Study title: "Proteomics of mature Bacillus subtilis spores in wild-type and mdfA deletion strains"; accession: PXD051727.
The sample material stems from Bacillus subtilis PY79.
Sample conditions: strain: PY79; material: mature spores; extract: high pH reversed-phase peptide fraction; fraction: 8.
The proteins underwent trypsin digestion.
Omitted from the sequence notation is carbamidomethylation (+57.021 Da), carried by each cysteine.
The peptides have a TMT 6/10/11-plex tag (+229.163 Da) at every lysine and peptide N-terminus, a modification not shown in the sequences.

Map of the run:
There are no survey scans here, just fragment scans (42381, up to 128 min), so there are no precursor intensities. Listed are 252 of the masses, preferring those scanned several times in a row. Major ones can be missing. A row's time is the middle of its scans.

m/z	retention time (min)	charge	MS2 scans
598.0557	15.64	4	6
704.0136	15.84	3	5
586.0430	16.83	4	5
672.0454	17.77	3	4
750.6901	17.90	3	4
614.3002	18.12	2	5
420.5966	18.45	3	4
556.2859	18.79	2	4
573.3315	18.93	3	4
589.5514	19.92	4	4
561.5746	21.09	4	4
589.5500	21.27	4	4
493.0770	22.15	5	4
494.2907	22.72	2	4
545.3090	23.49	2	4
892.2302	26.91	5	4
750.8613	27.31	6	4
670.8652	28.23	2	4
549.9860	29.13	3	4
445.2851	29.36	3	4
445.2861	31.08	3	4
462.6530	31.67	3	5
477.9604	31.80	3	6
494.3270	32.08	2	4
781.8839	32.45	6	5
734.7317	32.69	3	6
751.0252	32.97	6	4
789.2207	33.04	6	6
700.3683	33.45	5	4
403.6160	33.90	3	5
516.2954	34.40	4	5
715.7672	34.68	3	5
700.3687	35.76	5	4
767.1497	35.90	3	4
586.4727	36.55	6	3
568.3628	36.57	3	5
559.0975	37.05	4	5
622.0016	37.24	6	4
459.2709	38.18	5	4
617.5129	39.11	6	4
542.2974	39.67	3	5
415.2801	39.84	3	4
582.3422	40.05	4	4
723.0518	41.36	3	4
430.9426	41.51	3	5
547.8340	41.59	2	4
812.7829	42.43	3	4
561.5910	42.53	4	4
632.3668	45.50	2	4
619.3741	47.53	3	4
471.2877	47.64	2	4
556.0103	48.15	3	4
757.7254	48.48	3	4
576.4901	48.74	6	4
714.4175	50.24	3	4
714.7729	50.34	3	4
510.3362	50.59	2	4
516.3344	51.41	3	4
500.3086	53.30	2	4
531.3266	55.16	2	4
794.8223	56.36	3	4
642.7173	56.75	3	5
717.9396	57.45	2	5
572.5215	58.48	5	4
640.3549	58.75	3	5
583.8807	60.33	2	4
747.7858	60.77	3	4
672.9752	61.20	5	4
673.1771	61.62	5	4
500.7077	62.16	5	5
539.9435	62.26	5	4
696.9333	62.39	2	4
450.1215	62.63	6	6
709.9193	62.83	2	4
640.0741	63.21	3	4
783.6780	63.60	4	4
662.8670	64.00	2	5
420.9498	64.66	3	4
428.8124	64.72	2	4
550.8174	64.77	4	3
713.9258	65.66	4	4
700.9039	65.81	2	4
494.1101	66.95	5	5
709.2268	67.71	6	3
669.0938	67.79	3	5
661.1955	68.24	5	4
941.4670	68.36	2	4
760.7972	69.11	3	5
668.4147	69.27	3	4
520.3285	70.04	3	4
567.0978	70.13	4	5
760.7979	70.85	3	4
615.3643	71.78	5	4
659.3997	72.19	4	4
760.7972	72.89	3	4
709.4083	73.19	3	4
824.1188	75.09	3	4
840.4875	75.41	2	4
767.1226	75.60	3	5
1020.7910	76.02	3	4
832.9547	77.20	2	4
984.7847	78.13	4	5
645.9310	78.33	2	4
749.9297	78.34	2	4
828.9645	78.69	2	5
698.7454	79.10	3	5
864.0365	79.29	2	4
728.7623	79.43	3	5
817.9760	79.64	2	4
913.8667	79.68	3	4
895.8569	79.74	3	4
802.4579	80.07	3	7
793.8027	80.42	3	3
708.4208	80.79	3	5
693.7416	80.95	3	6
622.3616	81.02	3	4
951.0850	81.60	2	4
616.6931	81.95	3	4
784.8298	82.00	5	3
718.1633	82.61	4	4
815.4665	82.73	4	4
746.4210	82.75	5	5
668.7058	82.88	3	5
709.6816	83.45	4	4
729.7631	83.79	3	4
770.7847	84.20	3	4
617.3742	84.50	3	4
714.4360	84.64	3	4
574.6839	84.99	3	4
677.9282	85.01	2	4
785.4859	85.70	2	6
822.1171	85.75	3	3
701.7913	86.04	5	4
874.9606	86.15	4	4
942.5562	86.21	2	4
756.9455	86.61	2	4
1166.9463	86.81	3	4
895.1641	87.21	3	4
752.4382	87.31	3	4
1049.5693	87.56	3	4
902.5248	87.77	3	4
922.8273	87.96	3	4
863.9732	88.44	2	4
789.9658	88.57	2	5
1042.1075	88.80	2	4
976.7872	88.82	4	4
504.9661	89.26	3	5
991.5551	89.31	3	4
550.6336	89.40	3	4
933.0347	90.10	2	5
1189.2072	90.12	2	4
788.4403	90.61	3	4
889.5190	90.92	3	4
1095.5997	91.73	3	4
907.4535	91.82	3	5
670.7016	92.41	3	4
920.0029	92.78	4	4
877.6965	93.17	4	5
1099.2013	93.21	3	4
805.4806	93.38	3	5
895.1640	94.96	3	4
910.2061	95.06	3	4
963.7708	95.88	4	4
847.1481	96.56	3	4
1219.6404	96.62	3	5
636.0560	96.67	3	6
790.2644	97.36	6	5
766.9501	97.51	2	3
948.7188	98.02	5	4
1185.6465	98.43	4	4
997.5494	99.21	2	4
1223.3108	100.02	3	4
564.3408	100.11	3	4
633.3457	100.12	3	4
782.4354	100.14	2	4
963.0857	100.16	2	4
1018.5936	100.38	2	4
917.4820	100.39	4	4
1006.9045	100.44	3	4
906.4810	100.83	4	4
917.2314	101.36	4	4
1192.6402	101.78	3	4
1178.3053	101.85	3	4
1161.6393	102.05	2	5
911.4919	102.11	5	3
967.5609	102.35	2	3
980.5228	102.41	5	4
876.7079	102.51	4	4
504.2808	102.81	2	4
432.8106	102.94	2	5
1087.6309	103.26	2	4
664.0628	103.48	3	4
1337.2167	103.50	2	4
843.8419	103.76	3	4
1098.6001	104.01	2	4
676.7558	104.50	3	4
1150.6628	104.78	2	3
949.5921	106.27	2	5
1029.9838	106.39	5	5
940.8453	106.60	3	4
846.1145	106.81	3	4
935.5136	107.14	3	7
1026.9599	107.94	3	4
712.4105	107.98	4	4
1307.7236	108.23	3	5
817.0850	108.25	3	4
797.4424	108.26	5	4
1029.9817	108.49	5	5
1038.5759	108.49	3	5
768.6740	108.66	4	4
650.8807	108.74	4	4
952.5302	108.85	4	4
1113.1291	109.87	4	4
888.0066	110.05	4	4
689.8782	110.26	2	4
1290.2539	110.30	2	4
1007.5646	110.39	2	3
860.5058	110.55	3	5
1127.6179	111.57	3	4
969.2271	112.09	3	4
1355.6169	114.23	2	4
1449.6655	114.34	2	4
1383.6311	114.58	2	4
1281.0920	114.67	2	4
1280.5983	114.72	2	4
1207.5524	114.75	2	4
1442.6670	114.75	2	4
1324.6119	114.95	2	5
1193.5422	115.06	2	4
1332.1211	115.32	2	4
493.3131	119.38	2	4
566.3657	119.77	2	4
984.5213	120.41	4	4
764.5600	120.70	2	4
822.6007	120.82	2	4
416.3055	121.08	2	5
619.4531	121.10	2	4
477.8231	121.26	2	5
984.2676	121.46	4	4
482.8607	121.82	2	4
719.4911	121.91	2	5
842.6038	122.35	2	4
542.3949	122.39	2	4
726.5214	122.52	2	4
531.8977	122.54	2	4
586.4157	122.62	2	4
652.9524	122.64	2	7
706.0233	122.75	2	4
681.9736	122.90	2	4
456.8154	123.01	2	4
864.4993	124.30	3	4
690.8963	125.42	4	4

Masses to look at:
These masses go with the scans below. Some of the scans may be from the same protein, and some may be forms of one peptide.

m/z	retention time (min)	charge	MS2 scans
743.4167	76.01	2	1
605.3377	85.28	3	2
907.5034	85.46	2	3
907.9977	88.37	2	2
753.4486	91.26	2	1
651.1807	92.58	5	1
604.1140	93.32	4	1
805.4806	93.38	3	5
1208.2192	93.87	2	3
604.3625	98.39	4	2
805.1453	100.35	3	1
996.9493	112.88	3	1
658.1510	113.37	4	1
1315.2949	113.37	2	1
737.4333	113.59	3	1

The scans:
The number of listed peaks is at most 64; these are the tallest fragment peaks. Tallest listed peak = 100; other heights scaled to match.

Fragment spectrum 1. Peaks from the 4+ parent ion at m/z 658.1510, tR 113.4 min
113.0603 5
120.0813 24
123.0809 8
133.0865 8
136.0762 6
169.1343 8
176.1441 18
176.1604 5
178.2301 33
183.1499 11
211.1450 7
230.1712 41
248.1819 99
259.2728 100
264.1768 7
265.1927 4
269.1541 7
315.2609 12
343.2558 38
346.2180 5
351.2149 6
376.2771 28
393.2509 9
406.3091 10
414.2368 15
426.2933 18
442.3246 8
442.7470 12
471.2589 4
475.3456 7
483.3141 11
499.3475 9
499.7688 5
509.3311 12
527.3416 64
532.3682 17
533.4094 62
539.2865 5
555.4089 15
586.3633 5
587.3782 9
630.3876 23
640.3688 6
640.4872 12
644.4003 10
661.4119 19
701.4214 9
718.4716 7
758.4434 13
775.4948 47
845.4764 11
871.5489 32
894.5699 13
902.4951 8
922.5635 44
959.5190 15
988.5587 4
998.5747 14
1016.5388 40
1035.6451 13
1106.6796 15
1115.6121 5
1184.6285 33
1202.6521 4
Interpretation: LVIYGFLAPVVNELPIEGVK via the M+1 peak [0.95]
Protein: Iron-sulfur cluster assembly protein SufD (sufD, O32165)
Fragment annotation: imm. F 120.08, imm. Y 136.08, cleaved tag 230.17, a1 315.26, b1 343.26, y1 376.28, b2 442.32, y2 475.35, y3 532.37, int PVVNE 539.29, b3 555.41, y4 661.41, b4 718.47, b5 775.49, y6 871.55, a6 894.57, b6 922.56, b7 1035.65, b8 1106.68

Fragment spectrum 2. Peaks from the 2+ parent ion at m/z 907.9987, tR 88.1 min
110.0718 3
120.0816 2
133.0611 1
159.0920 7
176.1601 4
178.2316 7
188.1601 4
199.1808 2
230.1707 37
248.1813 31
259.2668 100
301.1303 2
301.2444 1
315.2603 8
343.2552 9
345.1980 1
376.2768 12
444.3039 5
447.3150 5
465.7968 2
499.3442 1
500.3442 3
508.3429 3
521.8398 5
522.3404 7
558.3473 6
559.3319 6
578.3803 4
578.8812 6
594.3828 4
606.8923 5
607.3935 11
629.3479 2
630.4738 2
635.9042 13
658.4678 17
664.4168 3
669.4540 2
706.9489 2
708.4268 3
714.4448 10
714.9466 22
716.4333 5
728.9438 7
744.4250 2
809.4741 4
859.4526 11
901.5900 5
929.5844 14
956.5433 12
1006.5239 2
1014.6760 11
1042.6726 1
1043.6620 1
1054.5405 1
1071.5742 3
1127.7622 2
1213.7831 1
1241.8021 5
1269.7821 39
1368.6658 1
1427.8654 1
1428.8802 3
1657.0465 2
Interpretation: ITNWN(+0.98)FTNFAK [0.99]
Protein: Iron-sulfur cluster assembly protein SufD (sufD, O32165)
Fragment annotation: imm. F 120.08, imm. W 159.09, cleaved tag 230.17, a1 315.26, b1 343.26, y1 376.28, b2 444.30, y2 447.32, b3 558.35, y3 594.38, y4 708.43, a4 716.43, b4 744.43, y5 809.47, b5 859.45, y6 956.54, b6 1006.52, y7-NH3 1054.54, y7 1071.57

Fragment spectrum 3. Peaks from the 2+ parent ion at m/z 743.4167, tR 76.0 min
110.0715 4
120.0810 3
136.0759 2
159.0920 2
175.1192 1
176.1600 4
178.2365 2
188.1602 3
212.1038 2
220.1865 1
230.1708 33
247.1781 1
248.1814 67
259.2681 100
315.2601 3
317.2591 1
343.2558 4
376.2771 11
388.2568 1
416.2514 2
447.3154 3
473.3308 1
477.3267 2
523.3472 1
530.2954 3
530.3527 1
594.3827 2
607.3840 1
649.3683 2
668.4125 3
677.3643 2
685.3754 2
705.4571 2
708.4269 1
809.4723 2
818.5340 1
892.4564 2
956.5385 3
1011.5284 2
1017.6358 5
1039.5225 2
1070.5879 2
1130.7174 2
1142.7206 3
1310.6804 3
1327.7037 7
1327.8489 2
Relative to scan 2, the neutral mass is about 329.16 Da lighter. Shared peaks include scan 2's y1, y2, y3, y4, y5 and y6. Shifted by that mass: scan 2's b5 to 530.30 (b2 here), b6 to 677.36 (b3 here).
Interpretation: WNFTNFAK [0.90]
Protein: Iron-sulfur cluster assembly protein SufD (sufD, O32165)
Fragment annotation: imm. F 120.08, imm. W 159.09, cleaved tag 230.17, y1 376.28, a1 388.26, b1 416.25, y2 447.32, b2 530.30, y3 594.38, a3 649.37, b3 677.36, y4 708.43, y5 809.47, b5 892.46, y6 956.54, a6 1011.53, b6 1039.52, y7 1070.59

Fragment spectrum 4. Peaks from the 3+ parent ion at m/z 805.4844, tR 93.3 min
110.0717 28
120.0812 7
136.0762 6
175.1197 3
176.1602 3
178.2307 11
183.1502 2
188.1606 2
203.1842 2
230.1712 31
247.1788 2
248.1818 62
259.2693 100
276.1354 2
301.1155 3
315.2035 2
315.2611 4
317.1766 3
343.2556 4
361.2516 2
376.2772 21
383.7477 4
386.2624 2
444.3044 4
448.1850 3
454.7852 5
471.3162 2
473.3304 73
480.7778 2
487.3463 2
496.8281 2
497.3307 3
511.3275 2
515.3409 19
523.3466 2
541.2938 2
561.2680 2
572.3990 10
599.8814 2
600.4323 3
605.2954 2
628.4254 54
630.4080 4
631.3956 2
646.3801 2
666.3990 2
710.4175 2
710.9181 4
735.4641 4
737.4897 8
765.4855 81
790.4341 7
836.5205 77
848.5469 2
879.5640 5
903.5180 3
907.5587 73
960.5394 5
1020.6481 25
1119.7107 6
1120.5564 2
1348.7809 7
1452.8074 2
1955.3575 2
Interpretation: LTALHAALVN(+0.98)GGAFLYVPK [0.85]; or another sequence or form [0.15]
Protein: Iron-sulfur cluster assembly protein SufD (sufD, O32165)
Fragment annotation: imm. H 110.07, imm. F 120.08, imm. Y 136.08, cleaved tag 230.17, int GAF 276.14, int N(+0.98)GGA 301.12, a1 315.26, b1 343.26, y1 376.28, b2 444.30, y2 473.33, a3 487.35, b3-H2O 497.33, b3 515.34, y3 572.40, a4 600.43, b4 628.43, b11++ 646.38, b13++ 710.42, y4 735.46, a5 737.49, b5 765.49, b6 836.52, y5 848.55, a7 879.56, b7 907.56, b8 1020.65, b9 1119.71, b12 1348.78

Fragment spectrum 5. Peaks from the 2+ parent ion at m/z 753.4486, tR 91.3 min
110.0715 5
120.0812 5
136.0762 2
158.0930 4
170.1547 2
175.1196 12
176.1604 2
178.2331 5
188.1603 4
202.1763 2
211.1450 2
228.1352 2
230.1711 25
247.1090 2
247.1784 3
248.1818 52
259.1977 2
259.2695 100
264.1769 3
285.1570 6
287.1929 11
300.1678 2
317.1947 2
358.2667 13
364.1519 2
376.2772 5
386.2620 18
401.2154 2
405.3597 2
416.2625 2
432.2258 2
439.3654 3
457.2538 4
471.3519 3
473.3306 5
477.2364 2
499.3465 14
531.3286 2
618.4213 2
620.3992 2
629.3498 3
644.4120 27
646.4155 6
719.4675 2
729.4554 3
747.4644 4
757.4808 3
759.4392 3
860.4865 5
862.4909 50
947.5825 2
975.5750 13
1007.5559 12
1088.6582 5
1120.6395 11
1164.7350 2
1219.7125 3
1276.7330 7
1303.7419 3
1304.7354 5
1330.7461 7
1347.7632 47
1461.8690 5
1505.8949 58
Interpretation: GVIFTDILTAAR [0.99]
Protein: Iron-sulfur cluster assembly protein SufD (sufD, O32165)
Fragment annotation: imm. F 120.08, y1-NH3 158.09, y1 175.12, cleaved tag 230.17, a1 259.20, b1 287.19, y3-NH3 300.17, y3 317.19, a2 358.27, int FTD 364.15, b2 386.26, y4-NH3 401.22, a3 471.35, int IFTD 477.24, b3 499.35, y5 531.33, a4 618.42, y6 644.41, b4 646.42, a5 719.47, b5-H2O 729.46, b5 747.46, y7 759.44, y8 860.49, b6 862.49, a7 947.58, b7 975.58, y9 1007.56, b8 1088.66, y10 1120.64, y11 1219.71, parent 1505.89

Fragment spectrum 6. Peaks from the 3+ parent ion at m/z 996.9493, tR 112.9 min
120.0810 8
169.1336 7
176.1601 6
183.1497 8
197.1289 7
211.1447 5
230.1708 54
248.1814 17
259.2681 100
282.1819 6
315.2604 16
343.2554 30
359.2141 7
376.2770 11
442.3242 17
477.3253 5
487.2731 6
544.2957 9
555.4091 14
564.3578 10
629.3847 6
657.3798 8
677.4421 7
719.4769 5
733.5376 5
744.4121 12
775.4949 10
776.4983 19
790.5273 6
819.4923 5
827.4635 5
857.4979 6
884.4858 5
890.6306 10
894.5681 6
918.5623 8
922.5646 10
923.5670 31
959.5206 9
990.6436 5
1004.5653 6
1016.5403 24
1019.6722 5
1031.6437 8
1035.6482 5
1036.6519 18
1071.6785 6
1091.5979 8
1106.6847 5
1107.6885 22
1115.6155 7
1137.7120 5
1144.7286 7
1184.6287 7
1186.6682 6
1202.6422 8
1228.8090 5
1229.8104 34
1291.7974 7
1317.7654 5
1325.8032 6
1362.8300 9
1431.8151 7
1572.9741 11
Interpretation: LVIYGFLAPVVNELPIEGVKK via the M+3 peak [0.50]; or LVIYGFLAPVVN(+0.98)ELPIEGVKK via the M+2 peak [0.45]
Deamidation and a 13C precursor both add about 1 Da.
Protein: Iron-sulfur cluster assembly protein SufD (sufD, O32165)
Fragment annotation (first sequence): imm. F 120.08, cleaved tag 230.17, a1 315.26, b1 343.26, y1 376.28, b2 442.32, b3 555.41, y2 733.54, b5 775.49, b5 M+1 776.50, a6 894.57, b6 922.56, b6 M+1 923.57, b7 1035.65, b7 M+1 1036.65, b8 1106.68, b8 M+1 1107.69, y7 1228.81, y7 M+1 1229.81

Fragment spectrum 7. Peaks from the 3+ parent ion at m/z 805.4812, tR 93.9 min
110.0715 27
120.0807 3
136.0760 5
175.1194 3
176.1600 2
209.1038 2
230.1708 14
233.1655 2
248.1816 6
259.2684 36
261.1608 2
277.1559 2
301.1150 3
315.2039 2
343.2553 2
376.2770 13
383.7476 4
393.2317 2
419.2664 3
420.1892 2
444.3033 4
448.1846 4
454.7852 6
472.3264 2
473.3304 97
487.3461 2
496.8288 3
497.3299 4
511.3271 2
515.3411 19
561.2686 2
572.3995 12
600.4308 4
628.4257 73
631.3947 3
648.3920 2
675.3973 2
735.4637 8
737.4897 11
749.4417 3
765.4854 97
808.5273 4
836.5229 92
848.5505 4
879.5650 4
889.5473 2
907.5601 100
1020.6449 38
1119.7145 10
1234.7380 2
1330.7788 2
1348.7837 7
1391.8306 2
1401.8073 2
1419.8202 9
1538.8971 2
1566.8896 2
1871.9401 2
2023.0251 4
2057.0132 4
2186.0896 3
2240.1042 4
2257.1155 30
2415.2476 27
Same precursor as scan 4. The peaks in common include that scan's b8, b9, b12, y1, y2, y3, y4 and y5.
Interpretation: LTALHAALVN(+0.98)GGAFLYVPK [0.98]
Protein: Iron-sulfur cluster assembly protein SufD (sufD, O32165)
Fragment annotation: imm. H 110.07, imm. F 120.08, imm. Y 136.08, int HA 209.10, cleaved tag 230.17, int FL-CO 233.17, int FL 261.16, int LY 277.16, int N(+0.98)GGA 301.12, b1 343.26, y1 376.28, b2 444.30, y2 473.33, a3 487.35, b3-H2O 497.33, b3 515.34, y3 572.40, a4 600.43, b4 628.43, y4 735.46, a5 737.49, b5 765.49, a6 808.53, b6 836.52, y5 848.55, a7 879.57, b7-H2O 889.55, b7 907.56, b8 1020.64, b9 1119.71, b10 1234.74, b12-H2O 1330.78, b12 1348.78, a13 1391.83, b13-H2O 1401.81, b13 1419.82, a14 1538.90, b14 1566.89

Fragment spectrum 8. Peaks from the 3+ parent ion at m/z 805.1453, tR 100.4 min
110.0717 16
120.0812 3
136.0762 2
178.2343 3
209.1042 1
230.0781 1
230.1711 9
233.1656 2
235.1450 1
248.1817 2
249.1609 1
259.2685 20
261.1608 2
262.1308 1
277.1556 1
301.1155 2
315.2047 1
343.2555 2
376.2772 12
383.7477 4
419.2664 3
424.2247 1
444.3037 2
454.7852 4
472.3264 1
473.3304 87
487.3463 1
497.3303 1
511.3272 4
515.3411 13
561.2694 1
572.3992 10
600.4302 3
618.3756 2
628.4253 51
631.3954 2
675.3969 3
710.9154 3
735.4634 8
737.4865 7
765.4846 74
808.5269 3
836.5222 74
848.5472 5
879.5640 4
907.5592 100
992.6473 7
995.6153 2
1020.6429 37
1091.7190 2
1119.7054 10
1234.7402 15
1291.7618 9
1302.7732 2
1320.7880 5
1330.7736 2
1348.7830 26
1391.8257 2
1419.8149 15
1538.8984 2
Relative to scan 7, the neutral mass is about 1.01 Da lighter. Recurring here: scan 7's b7, b8, b9, y1, y2, y3, y4 and y5.
Interpretation: LTALHAALVNGGAFLYVPK [0.90]
Protein: Iron-sulfur cluster assembly protein SufD (sufD, O32165)
Fragment annotation: imm. H 110.07, imm. F 120.08, imm. Y 136.08, int HA 209.10, cleaved tag 230.17, int FL-CO 233.17, int LY-CO 249.16, int FL 261.16, int LY 277.16, b1 343.26, y1 376.28, int FLY 424.22, b2 444.30, y2 473.33, a3 487.35, b3-H2O 497.33, b3 515.34, y3 572.40, a4 600.43, b4 628.43, y4 735.46, a5 737.49, b5 765.48, a6 808.53, b6 836.52, y5 848.55, a7 879.56, b7 907.56, a8 992.65, y6 995.62, b8 1020.64, a9 1091.72, b9 1119.71, b12-NH3 1330.77

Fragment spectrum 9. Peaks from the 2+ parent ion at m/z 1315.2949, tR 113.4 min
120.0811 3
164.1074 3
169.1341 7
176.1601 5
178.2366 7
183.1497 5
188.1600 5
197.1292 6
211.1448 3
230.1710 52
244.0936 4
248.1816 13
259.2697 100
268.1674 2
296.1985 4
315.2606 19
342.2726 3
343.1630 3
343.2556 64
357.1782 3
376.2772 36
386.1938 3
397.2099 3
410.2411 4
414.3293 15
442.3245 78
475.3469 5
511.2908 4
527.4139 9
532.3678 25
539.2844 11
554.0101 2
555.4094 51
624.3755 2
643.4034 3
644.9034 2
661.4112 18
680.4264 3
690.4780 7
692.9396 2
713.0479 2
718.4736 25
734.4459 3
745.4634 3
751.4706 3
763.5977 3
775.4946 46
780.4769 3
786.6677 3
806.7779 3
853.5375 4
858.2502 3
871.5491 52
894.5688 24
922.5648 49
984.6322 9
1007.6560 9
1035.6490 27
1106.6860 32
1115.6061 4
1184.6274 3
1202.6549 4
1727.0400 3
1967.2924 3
Interpretation: LVIYGFLAPVVNELPIEGVK via the M+1 peak [0.98]
Protein: Iron-sulfur cluster assembly protein SufD (sufD, O32165)
Fragment annotation: imm. F 120.08, int PV-CO 169.13, int LP-CO 183.15, int PV 197.13, int LP 211.14, cleaved tag 230.17, int NE 244.09, int APV 268.17, int PVV 296.20, a1 315.26, int VNE 343.16, b1 343.26, int NEL 357.18, y1 376.28, int PIEG 397.21, int PVVN 410.24, a2 414.33, b2 442.32, y2 475.35, a3 527.41, y3 532.37, int PVVNE 539.28, b3 555.41, y4-H2O 643.40, y4 661.41, a4 690.48, b4 718.47, b5 775.49, y6-H2O 853.54, y6 871.55, a6 894.57, b6 922.56, y7 984.63, a7 1007.66, b7 1035.65, b8 1106.69

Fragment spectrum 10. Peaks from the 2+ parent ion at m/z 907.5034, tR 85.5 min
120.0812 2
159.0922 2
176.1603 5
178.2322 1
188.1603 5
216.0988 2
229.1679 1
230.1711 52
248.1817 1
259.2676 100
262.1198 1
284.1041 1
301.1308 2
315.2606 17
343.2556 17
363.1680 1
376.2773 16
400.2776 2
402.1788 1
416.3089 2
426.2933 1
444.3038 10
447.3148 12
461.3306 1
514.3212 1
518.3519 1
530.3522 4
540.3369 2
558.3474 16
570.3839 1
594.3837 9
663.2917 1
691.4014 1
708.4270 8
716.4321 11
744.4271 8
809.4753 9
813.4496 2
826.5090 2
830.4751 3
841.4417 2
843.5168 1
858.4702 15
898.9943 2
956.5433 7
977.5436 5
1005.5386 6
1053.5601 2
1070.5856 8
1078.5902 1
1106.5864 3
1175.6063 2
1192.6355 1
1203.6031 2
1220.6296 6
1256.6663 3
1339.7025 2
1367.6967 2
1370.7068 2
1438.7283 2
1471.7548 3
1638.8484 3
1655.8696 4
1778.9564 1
Relative to scan 2, this peptide measures about 0.99 Da lighter. Shared peaks include that scan's b3, b4, y1, y2, y3, y4, y5 and y6. Shifted by that mass: scan 2's b5 to 858.47, b6 to 1005.54, y7 to 1070.59.
Interpretation: ITNWNFTNFAK [0.99]
Protein: Iron-sulfur cluster assembly protein SufD (sufD, O32165)
Fragment annotation: imm. F 120.08, imm. W 159.09, int TN 216.10, cleaved tag 230.17, int NF 262.12, int NW 301.13, a1 315.26, b1 343.26, int NFT 363.17, y1 376.28, int TNW 402.18, a2 416.31, b2-H2O 426.29, b2 444.30, y2 447.31, a3 530.35, b3-H2O 540.34, b3 558.35, y3 594.38, y4-NH3 691.40, y4 708.43, a4 716.43, b4 744.43, y5 809.48, a5 830.48, b5-NH3 841.44, b5 858.47, parent-NH3++ 898.99, y6 956.54, a6 977.54, b6 1005.54, y7-NH3 1053.56, y7 1070.59, a7 1078.59, b7 1106.59, a8 1192.64, b8-NH3 1203.60, b8 1220.63, y8 1256.67, a9 1339.70, b9 1367.70, y9 1370.71, b10 1438.73, y10 1471.75

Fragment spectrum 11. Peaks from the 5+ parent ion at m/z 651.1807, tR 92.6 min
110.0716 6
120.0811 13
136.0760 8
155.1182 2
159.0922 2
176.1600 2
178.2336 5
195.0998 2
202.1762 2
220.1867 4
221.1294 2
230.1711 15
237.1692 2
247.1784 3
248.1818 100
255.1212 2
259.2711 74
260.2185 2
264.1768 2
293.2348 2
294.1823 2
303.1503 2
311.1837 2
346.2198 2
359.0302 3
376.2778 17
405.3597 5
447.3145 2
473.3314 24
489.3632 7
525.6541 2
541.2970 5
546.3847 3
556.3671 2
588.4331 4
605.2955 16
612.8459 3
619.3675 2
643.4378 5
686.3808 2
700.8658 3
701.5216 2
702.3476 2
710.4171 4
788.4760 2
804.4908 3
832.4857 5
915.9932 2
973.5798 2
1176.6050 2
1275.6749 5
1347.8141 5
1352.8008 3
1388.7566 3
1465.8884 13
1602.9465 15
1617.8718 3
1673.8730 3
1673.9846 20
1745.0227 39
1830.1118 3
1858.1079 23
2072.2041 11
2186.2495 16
Compared with scan 4, the neutral mass is about 837.44 Da heavier. The peaks in common include that scan's y1 and y2. Moved by the same mass: scan 4's b3 to 1352.80 (b8 here), b4 to 1465.89 (b9 here), b5 to 1602.95 (b10 here), b6 to 1673.98 (b11 here), b7 to 1745.02 (b12 here).
Interpretation: VDEHKLTALHAALVN(+0.98)GGAFLYVPK [0.70]; or another sequence or form [0.30]
Protein: Iron-sulfur cluster assembly protein SufD (sufD, O32165), if the peptide is right
Fragment annotation: imm. H 110.07, imm. F 120.08, imm. Y 136.08, cleaved tag 230.17, y2++ 237.17, y1 376.28, y2 473.33, int KLTA 643.44, b16+++ 710.42, b8 1352.80, b9 1465.89, b10 1602.95, b11 1673.98, b12 1745.02, a13 1830.11, b13 1858.11, b15 2072.20, b17 2186.25

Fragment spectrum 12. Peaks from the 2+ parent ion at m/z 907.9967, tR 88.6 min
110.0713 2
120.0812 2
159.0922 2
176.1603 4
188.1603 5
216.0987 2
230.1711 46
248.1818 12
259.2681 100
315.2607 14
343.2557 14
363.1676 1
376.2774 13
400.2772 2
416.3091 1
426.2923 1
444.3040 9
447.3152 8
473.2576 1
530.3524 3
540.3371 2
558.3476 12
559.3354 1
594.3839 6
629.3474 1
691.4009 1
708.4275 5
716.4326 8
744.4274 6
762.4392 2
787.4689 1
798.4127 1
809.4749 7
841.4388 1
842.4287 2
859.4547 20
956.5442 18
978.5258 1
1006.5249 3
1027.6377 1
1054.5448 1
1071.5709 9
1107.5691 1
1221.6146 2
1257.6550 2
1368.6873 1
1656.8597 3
The same precursor as scan 2. Shared peaks include that scan's b6, y1, y2, y3, y4, y5, y6 and y7.
Interpretation: ITNWN(+0.98)FTNFAK [0.99]
Protein: Iron-sulfur cluster assembly protein SufD (sufD, O32165)
Fragment annotation: imm. F 120.08, imm. W 159.09, int TN 216.10, cleaved tag 230.17, a1 315.26, b1 343.26, int FTN 363.17, y1 376.28, a2 416.31, b2-H2O 426.29, b2 444.30, y2 447.32, a3 530.35, b3-H2O 540.34, b3 558.35, y3 594.38, y4-NH3 691.40, y4 708.43, a4 716.43, b4 744.43, y5 809.47, b5-H2O 841.44, b5-NH3 842.43, b5 859.45, y6 956.54, a6 978.53, b6 1006.52, y7-NH3 1054.54, y7 1071.57, b7 1107.57, b8 1221.61, y8 1257.66, b9 1368.69

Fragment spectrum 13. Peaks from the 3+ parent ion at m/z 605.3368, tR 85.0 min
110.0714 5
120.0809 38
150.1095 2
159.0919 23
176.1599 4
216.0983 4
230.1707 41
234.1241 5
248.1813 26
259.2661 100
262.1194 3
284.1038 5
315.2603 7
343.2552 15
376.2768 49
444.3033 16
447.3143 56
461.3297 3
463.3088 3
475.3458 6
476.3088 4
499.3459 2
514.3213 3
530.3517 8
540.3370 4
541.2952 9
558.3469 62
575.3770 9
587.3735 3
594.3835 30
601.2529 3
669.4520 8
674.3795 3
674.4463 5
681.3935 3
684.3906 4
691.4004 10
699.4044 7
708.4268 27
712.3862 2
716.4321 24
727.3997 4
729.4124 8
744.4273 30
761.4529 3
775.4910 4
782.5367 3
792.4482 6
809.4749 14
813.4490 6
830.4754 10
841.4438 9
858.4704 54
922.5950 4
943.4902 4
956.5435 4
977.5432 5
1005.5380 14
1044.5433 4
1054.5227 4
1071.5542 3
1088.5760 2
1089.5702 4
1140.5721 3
Same neutral mass as scan 10, at another charge and at about the same time. The peaks in common include scan 10's b5, b6, y1, y2, y3, y4, y5 and y6.
Interpretation: ITNWNFTNFAK [0.99]
Protein: Iron-sulfur cluster assembly protein SufD (sufD, O32165)
Fragment annotation: imm. F 120.08, imm. W 159.09, int TN 216.10, cleaved tag 230.17, int NF-CO 234.12, int NF 262.12, a1 315.26, b1 343.26, y1 376.28, b2 444.30, y2 447.31, a3 530.35, b3-H2O 540.34, b3 558.35, y3 594.38, y4-NH3 691.40, y4 708.43, a4 716.43, b4-NH3 727.40, b4 744.43, y5-NH3 792.45, y5 809.47, a5 830.48, b5-NH3 841.44, b5 858.47, y6 956.54, a6 977.54, b6 1005.54, b7-H2O 1088.58, b7-NH3 1089.57

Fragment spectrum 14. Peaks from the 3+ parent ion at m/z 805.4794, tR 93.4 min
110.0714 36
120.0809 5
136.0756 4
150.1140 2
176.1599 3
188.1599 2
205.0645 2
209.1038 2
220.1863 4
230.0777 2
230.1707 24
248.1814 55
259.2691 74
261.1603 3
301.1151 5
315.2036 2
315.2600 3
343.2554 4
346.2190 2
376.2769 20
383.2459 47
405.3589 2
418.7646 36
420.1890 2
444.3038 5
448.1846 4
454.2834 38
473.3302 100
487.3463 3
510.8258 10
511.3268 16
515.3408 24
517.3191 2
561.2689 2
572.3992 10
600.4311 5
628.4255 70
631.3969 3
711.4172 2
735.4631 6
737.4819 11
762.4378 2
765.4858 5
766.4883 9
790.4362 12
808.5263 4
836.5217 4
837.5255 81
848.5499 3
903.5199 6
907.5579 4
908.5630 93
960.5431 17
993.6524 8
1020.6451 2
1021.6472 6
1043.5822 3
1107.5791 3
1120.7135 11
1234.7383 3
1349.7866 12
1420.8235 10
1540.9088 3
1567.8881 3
Same precursor as scan 7 and at about the same time. The peaks in common include scan 7's b7, b8, b10, y1, y2, y3, y4 and y5.
Interpretation: LTALHAALVN(+0.98)GGAFLYVPK [0.90]
Protein: Iron-sulfur cluster assembly protein SufD (sufD, O32165)
Fragment annotation: imm. H 110.07, imm. F 120.08, imm. Y 136.08, int HA 209.10, int N(+0.98)GG 230.08, cleaved tag 230.17, int FL 261.16, int N(+0.98)GGA 301.12, a1 315.26, b1 343.26, y1 376.28, b5++ 383.25, b6++ 418.76, b2 444.30, b7++ 454.28, y2 473.33, a3 487.35, b8++ 510.83, b3 515.34, y3 572.40, a4 600.43, b4 628.43, y4 735.46, b5 765.49, a6 808.53, b6 836.52, y5 848.55, b7 907.56, b8 1020.65, b10 1234.74

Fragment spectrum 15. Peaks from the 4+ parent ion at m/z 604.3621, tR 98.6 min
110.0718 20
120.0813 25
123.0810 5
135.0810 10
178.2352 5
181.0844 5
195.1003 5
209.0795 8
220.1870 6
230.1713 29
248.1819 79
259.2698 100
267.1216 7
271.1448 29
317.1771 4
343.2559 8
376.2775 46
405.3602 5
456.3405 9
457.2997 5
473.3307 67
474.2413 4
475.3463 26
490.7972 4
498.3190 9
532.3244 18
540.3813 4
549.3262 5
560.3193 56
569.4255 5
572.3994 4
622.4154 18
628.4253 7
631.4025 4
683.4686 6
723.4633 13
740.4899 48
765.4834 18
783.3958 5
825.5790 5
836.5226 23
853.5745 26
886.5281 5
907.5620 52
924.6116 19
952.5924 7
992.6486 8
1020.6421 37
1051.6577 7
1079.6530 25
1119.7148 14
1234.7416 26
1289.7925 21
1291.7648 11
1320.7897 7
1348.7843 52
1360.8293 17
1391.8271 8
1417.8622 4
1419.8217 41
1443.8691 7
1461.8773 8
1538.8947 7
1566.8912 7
The same neutral mass as scan 7, in a different charge state, but 5 min later. The peaks in common include scan 7's b9, b10, b12, b13, b14, y1, y2 and y3.
Interpretation: LTALHAALVN(+0.98)GGAFLYVPK [0.98]
Protein: Iron-sulfur cluster assembly protein SufD (sufD, O32165)
Fragment annotation: imm. H 110.07, imm. F 120.08, cleaved tag 230.17, b1 343.26, y1 376.28, y2 473.33, y3 572.40, b4 628.43, b5 765.48, b6 836.52, b7 907.56, a8 992.65, b8 1020.64, b9 1119.71, b10 1234.74, b11 1291.76, a12 1320.79, b12 1348.78, a13 1391.83, b13 1419.82, a14 1538.89, b14 1566.89

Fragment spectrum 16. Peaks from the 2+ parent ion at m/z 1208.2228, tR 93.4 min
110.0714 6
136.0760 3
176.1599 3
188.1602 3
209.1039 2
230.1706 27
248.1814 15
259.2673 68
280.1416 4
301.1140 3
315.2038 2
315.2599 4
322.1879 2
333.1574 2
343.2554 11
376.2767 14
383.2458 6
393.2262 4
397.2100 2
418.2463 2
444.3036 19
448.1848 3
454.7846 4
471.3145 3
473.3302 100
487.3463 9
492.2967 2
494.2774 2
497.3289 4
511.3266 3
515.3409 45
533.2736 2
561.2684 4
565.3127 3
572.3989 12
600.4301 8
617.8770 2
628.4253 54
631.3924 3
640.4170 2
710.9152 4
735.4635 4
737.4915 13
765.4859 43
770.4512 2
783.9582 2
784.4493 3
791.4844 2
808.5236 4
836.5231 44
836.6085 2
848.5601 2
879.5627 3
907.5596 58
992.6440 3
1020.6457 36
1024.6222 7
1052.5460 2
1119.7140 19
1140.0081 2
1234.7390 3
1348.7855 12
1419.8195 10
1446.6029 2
Interpretation: LTALHAALVN(+0.98)GGAFLYVPK via the M+1 peak [0.90]
Protein: Iron-sulfur cluster assembly protein SufD (sufD, O32165)
Fragment annotation: imm. H 110.07, imm. Y 136.08, int HA 209.10, cleaved tag 230.17, int HAA 280.14, int N(+0.98)GGA 301.11, a1 315.26, int ALH 322.19, int GGAF 333.16, b1 343.26, y1 376.28, int ALHA 393.23, b2 444.30, y2 473.33, a3 487.35, b3-H2O 497.33, b3 515.34, y3 572.40, a4 600.43, b10++ 617.88, b4 628.43, y4 735.46, a5 737.49, b5 765.49, a6 808.52, b6 836.52, a7 879.56, b7 907.56, a8 992.64, b8 1020.65, b9 1119.71, b10 1234.74, b12 1348.79, b13 1419.82

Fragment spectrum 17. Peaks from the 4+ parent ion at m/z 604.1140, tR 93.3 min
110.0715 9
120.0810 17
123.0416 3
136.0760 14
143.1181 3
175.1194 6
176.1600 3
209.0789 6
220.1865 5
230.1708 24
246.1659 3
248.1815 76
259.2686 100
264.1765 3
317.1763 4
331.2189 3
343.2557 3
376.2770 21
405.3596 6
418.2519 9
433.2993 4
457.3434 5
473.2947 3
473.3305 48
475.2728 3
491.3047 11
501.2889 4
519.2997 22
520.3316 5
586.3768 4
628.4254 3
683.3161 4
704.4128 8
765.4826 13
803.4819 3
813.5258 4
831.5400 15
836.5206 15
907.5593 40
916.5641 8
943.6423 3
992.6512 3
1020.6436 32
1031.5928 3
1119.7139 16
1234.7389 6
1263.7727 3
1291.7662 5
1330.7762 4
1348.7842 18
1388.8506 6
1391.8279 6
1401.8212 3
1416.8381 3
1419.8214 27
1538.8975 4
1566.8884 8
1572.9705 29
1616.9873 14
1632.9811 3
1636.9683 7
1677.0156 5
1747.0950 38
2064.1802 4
Same neutral mass as scan 8, in a different charge state, but 7 min earlier. The peaks in common include that scan's b4, b5, b6, b7, b8, b9, y1 and y2.
Interpretation: LTALHAALVNGGAFLYVPK [0.99]
Protein: Iron-sulfur cluster assembly protein SufD (sufD, O32165)
Fragment annotation: imm. H 110.07, imm. F 120.08, imm. Y 136.08, cleaved tag 230.17, b1 343.26, y1 376.28, y2 473.33, b4 628.43, b5 765.48, b6 836.52, b7 907.56, a8 992.65, b8 1020.64, b9 1119.71, b12-NH3 1330.78, b13-NH3 1401.82

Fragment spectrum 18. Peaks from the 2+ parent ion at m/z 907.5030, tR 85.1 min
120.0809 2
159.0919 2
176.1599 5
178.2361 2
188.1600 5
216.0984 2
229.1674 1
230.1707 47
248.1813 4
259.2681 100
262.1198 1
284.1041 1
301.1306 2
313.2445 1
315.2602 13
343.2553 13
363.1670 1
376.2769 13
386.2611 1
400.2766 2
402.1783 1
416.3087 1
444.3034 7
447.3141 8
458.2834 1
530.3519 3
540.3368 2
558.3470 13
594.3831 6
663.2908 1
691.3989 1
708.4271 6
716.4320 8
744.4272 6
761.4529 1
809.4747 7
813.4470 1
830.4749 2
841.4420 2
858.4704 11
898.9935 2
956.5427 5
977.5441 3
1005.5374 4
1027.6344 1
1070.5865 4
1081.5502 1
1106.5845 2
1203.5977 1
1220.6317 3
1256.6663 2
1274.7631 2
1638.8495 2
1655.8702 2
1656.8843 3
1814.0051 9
The same precursor as scan 10 and at about the same time. Recurring here: scan 10's y1, y2, y3, y4, y5, y6, y7 and y8.
Interpretation: ITNWNFTNFAK [0.99]
Protein: Iron-sulfur cluster assembly protein SufD (sufD, O32165)
Fragment annotation: imm. F 120.08, imm. W 159.09, cleaved tag 230.17, a1 315.26, b1 343.26, int NFT 363.17, y1 376.28, int TNW 402.18, a2 416.31, b2 444.30, y2 447.31, a3 530.35, b3-H2O 540.34, b3 558.35, y3 594.38, y4-NH3 691.40, y4 708.43, a4 716.43, b4 744.43, y5 809.47, a5 830.47, b5-NH3 841.44, b5 858.47, parent-NH3++ 898.99, y6 956.54, a6 977.54, b6 1005.54, y7 1070.59, b7 1106.58, b8-NH3 1203.60, b8 1220.63, y8 1256.67, parent 1814.01

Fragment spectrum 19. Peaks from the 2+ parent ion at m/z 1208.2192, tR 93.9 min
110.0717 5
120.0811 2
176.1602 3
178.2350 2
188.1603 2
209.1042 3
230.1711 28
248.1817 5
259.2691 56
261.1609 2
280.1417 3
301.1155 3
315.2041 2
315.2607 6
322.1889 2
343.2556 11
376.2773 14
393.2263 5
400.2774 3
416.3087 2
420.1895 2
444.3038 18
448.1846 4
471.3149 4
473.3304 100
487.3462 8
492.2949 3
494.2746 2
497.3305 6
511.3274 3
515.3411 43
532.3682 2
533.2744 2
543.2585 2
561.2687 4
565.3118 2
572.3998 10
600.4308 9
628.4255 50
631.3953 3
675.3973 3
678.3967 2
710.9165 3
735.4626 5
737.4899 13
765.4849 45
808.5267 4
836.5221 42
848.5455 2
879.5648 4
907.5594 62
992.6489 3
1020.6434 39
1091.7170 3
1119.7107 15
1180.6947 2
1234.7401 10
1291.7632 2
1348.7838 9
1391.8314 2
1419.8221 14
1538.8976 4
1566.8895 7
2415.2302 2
Interpretation: LTALHAALVN(+0.98)GGAFLYVPK via the M+1 peak [0.90]
Protein: Iron-sulfur cluster assembly protein SufD (sufD, O32165)
Fragment annotation: imm. H 110.07, imm. F 120.08, int HA 209.10, cleaved tag 230.17, int FL 261.16, int HAA 280.14, int N(+0.98)GGA 301.12, a1 315.26, int ALH 322.19, b1 343.26, y1 376.28, int ALHA 393.23, a2 416.31, b2 444.30, y2 473.33, a3 487.35, b3-H2O 497.33, b3 515.34, y3 572.40, a4 600.43, b4 628.43, y4 735.46, a5 737.49, b5 765.48, a6 808.53, b6 836.52, y5 848.55, a7 879.56, b7 907.56, a8 992.65, b8 1020.64, a9 1091.72, b9 1119.71, y9 1180.69, b10 1234.74, b11 1291.76, b12 1348.78, a13 1391.83, b13 1419.82, a14 1538.90, b14 1566.89

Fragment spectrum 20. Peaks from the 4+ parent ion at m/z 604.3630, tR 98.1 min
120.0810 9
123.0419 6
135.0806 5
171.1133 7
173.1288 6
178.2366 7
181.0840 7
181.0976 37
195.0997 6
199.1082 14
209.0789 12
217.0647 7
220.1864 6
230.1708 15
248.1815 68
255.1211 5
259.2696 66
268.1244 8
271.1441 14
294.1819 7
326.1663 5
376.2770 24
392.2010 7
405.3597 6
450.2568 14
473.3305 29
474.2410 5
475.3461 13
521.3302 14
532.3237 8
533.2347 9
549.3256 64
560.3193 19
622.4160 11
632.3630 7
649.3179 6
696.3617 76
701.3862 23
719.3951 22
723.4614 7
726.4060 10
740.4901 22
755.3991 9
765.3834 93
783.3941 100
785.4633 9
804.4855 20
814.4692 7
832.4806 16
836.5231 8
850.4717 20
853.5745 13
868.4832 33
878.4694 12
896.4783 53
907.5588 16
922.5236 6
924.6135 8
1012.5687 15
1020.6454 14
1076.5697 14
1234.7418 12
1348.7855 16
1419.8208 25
Same neutral mass as scan 7, in a different charge state, but 4 min later. Recurring here: scan 7's b6, b7, b8, b10, b12, b13, y1 and y2.
Interpretation: LTALHAALVN(+0.98)GGAFLYVPK [0.60]; or another sequence or form [0.40]
Protein: Iron-sulfur cluster assembly protein SufD (sufD, O32165), if the peptide is right
Fragment annotation: imm. F 120.08, cleaved tag 230.17, y1 376.28, y2 473.33, b6 836.52, b7 907.56, b8 1020.65, b10 1234.74, b12 1348.79, b13 1419.82

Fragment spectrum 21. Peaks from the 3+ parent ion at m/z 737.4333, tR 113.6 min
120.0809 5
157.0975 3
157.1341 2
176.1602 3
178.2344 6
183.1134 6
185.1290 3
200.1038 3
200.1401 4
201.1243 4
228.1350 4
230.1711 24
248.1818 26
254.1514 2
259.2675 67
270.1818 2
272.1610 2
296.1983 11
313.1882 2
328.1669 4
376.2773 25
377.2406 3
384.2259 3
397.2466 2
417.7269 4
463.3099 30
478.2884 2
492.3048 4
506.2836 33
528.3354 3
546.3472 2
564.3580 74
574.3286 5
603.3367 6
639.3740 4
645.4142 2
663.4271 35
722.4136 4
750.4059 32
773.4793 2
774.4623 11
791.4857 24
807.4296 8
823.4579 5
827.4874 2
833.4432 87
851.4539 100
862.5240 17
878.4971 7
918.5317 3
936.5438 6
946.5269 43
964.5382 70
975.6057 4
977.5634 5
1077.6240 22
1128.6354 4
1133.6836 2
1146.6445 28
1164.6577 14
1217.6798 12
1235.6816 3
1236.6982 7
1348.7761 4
Interpretation: FEPFTLLSALAQVTSK [0.99]
Protein: N-acetyl-S-(2-succino)cysteine monooxygenase (scmK, P54950)
Fragment annotation: imm. F 120.08, int AL-CO 157.13, int LS-H2O 183.11, int AL 185.13, int AQ 200.10, int QV-CO 200.14, int LS 201.12, int QV 228.14, cleaved tag 230.17, int LSA-H2O 254.15, int LSA 272.16, int LAQ 313.19, y1 376.28, b1 377.24, int ALAQ 384.23, y2 463.31, a2 478.29, b2 506.28, y3-H2O 546.35, y3 564.36, b3 603.34, y4-H2O 645.41, y4 663.43, a4 722.41, b4 750.41, y5-H2O 773.48, y5-NH3 774.46, y5 791.49, a5 823.46, b5-H2O 833.44, b5 851.45, y6 862.52, a6 936.54, b6-H2O 946.53, b6 964.54, y7 975.61, b7 1077.62, y9 1133.68, b8-H2O 1146.64, b8 1164.66, b9-H2O 1217.68, b10 1348.78

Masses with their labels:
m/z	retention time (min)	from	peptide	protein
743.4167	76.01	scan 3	WNFTNFAK	sufD
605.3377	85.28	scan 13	ITNWNFTNFAK	sufD
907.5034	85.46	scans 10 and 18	ITNWNFTNFAK	sufD
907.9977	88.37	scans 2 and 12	ITNWN(+0.98)FTNFAK	sufD
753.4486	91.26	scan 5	GVIFTDILTAAR	sufD
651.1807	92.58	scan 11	VDEHKLTALHAALVN(+0.98)GGAFLYVPK (uncertain)	sufD, if the peptide is right
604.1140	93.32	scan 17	LTALHAALVNGGAFLYVPK	sufD
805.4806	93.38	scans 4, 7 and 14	LTALHAALVN(+0.98)GGAFLYVPK	sufD
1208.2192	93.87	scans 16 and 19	LTALHAALVN(+0.98)GGAFLYVPK via the M+1 peak	sufD
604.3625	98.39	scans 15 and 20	LTALHAALVN(+0.98)GGAFLYVPK	sufD
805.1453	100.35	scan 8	LTALHAALVNGGAFLYVPK	sufD
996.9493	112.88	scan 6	LVIYGFLAPVVNELPIEGVKK via the M+3 peak (uncertain)	sufD
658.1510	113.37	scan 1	LVIYGFLAPVVNELPIEGVK via the M+1 peak	sufD
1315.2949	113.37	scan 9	LVIYGFLAPVVNELPIEGVK via the M+1 peak	sufD
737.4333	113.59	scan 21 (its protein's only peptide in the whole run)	FEPFTLLSALAQVTSK	scmK (rests on one peptide)

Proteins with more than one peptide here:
- Scans 1, 2, 3, 4, 5, 6, 7, 8, 9, 10, 12, 13, 14, 15, 16, 17, 18 and 19: 6 peptides of Iron-sulfur cluster assembly protein SufD (sufD, O32165). These scans cover residues 51-61, 113-124, 146-164 and 406-426 of its 437 residues. Scans 11 and 20 may belong here too.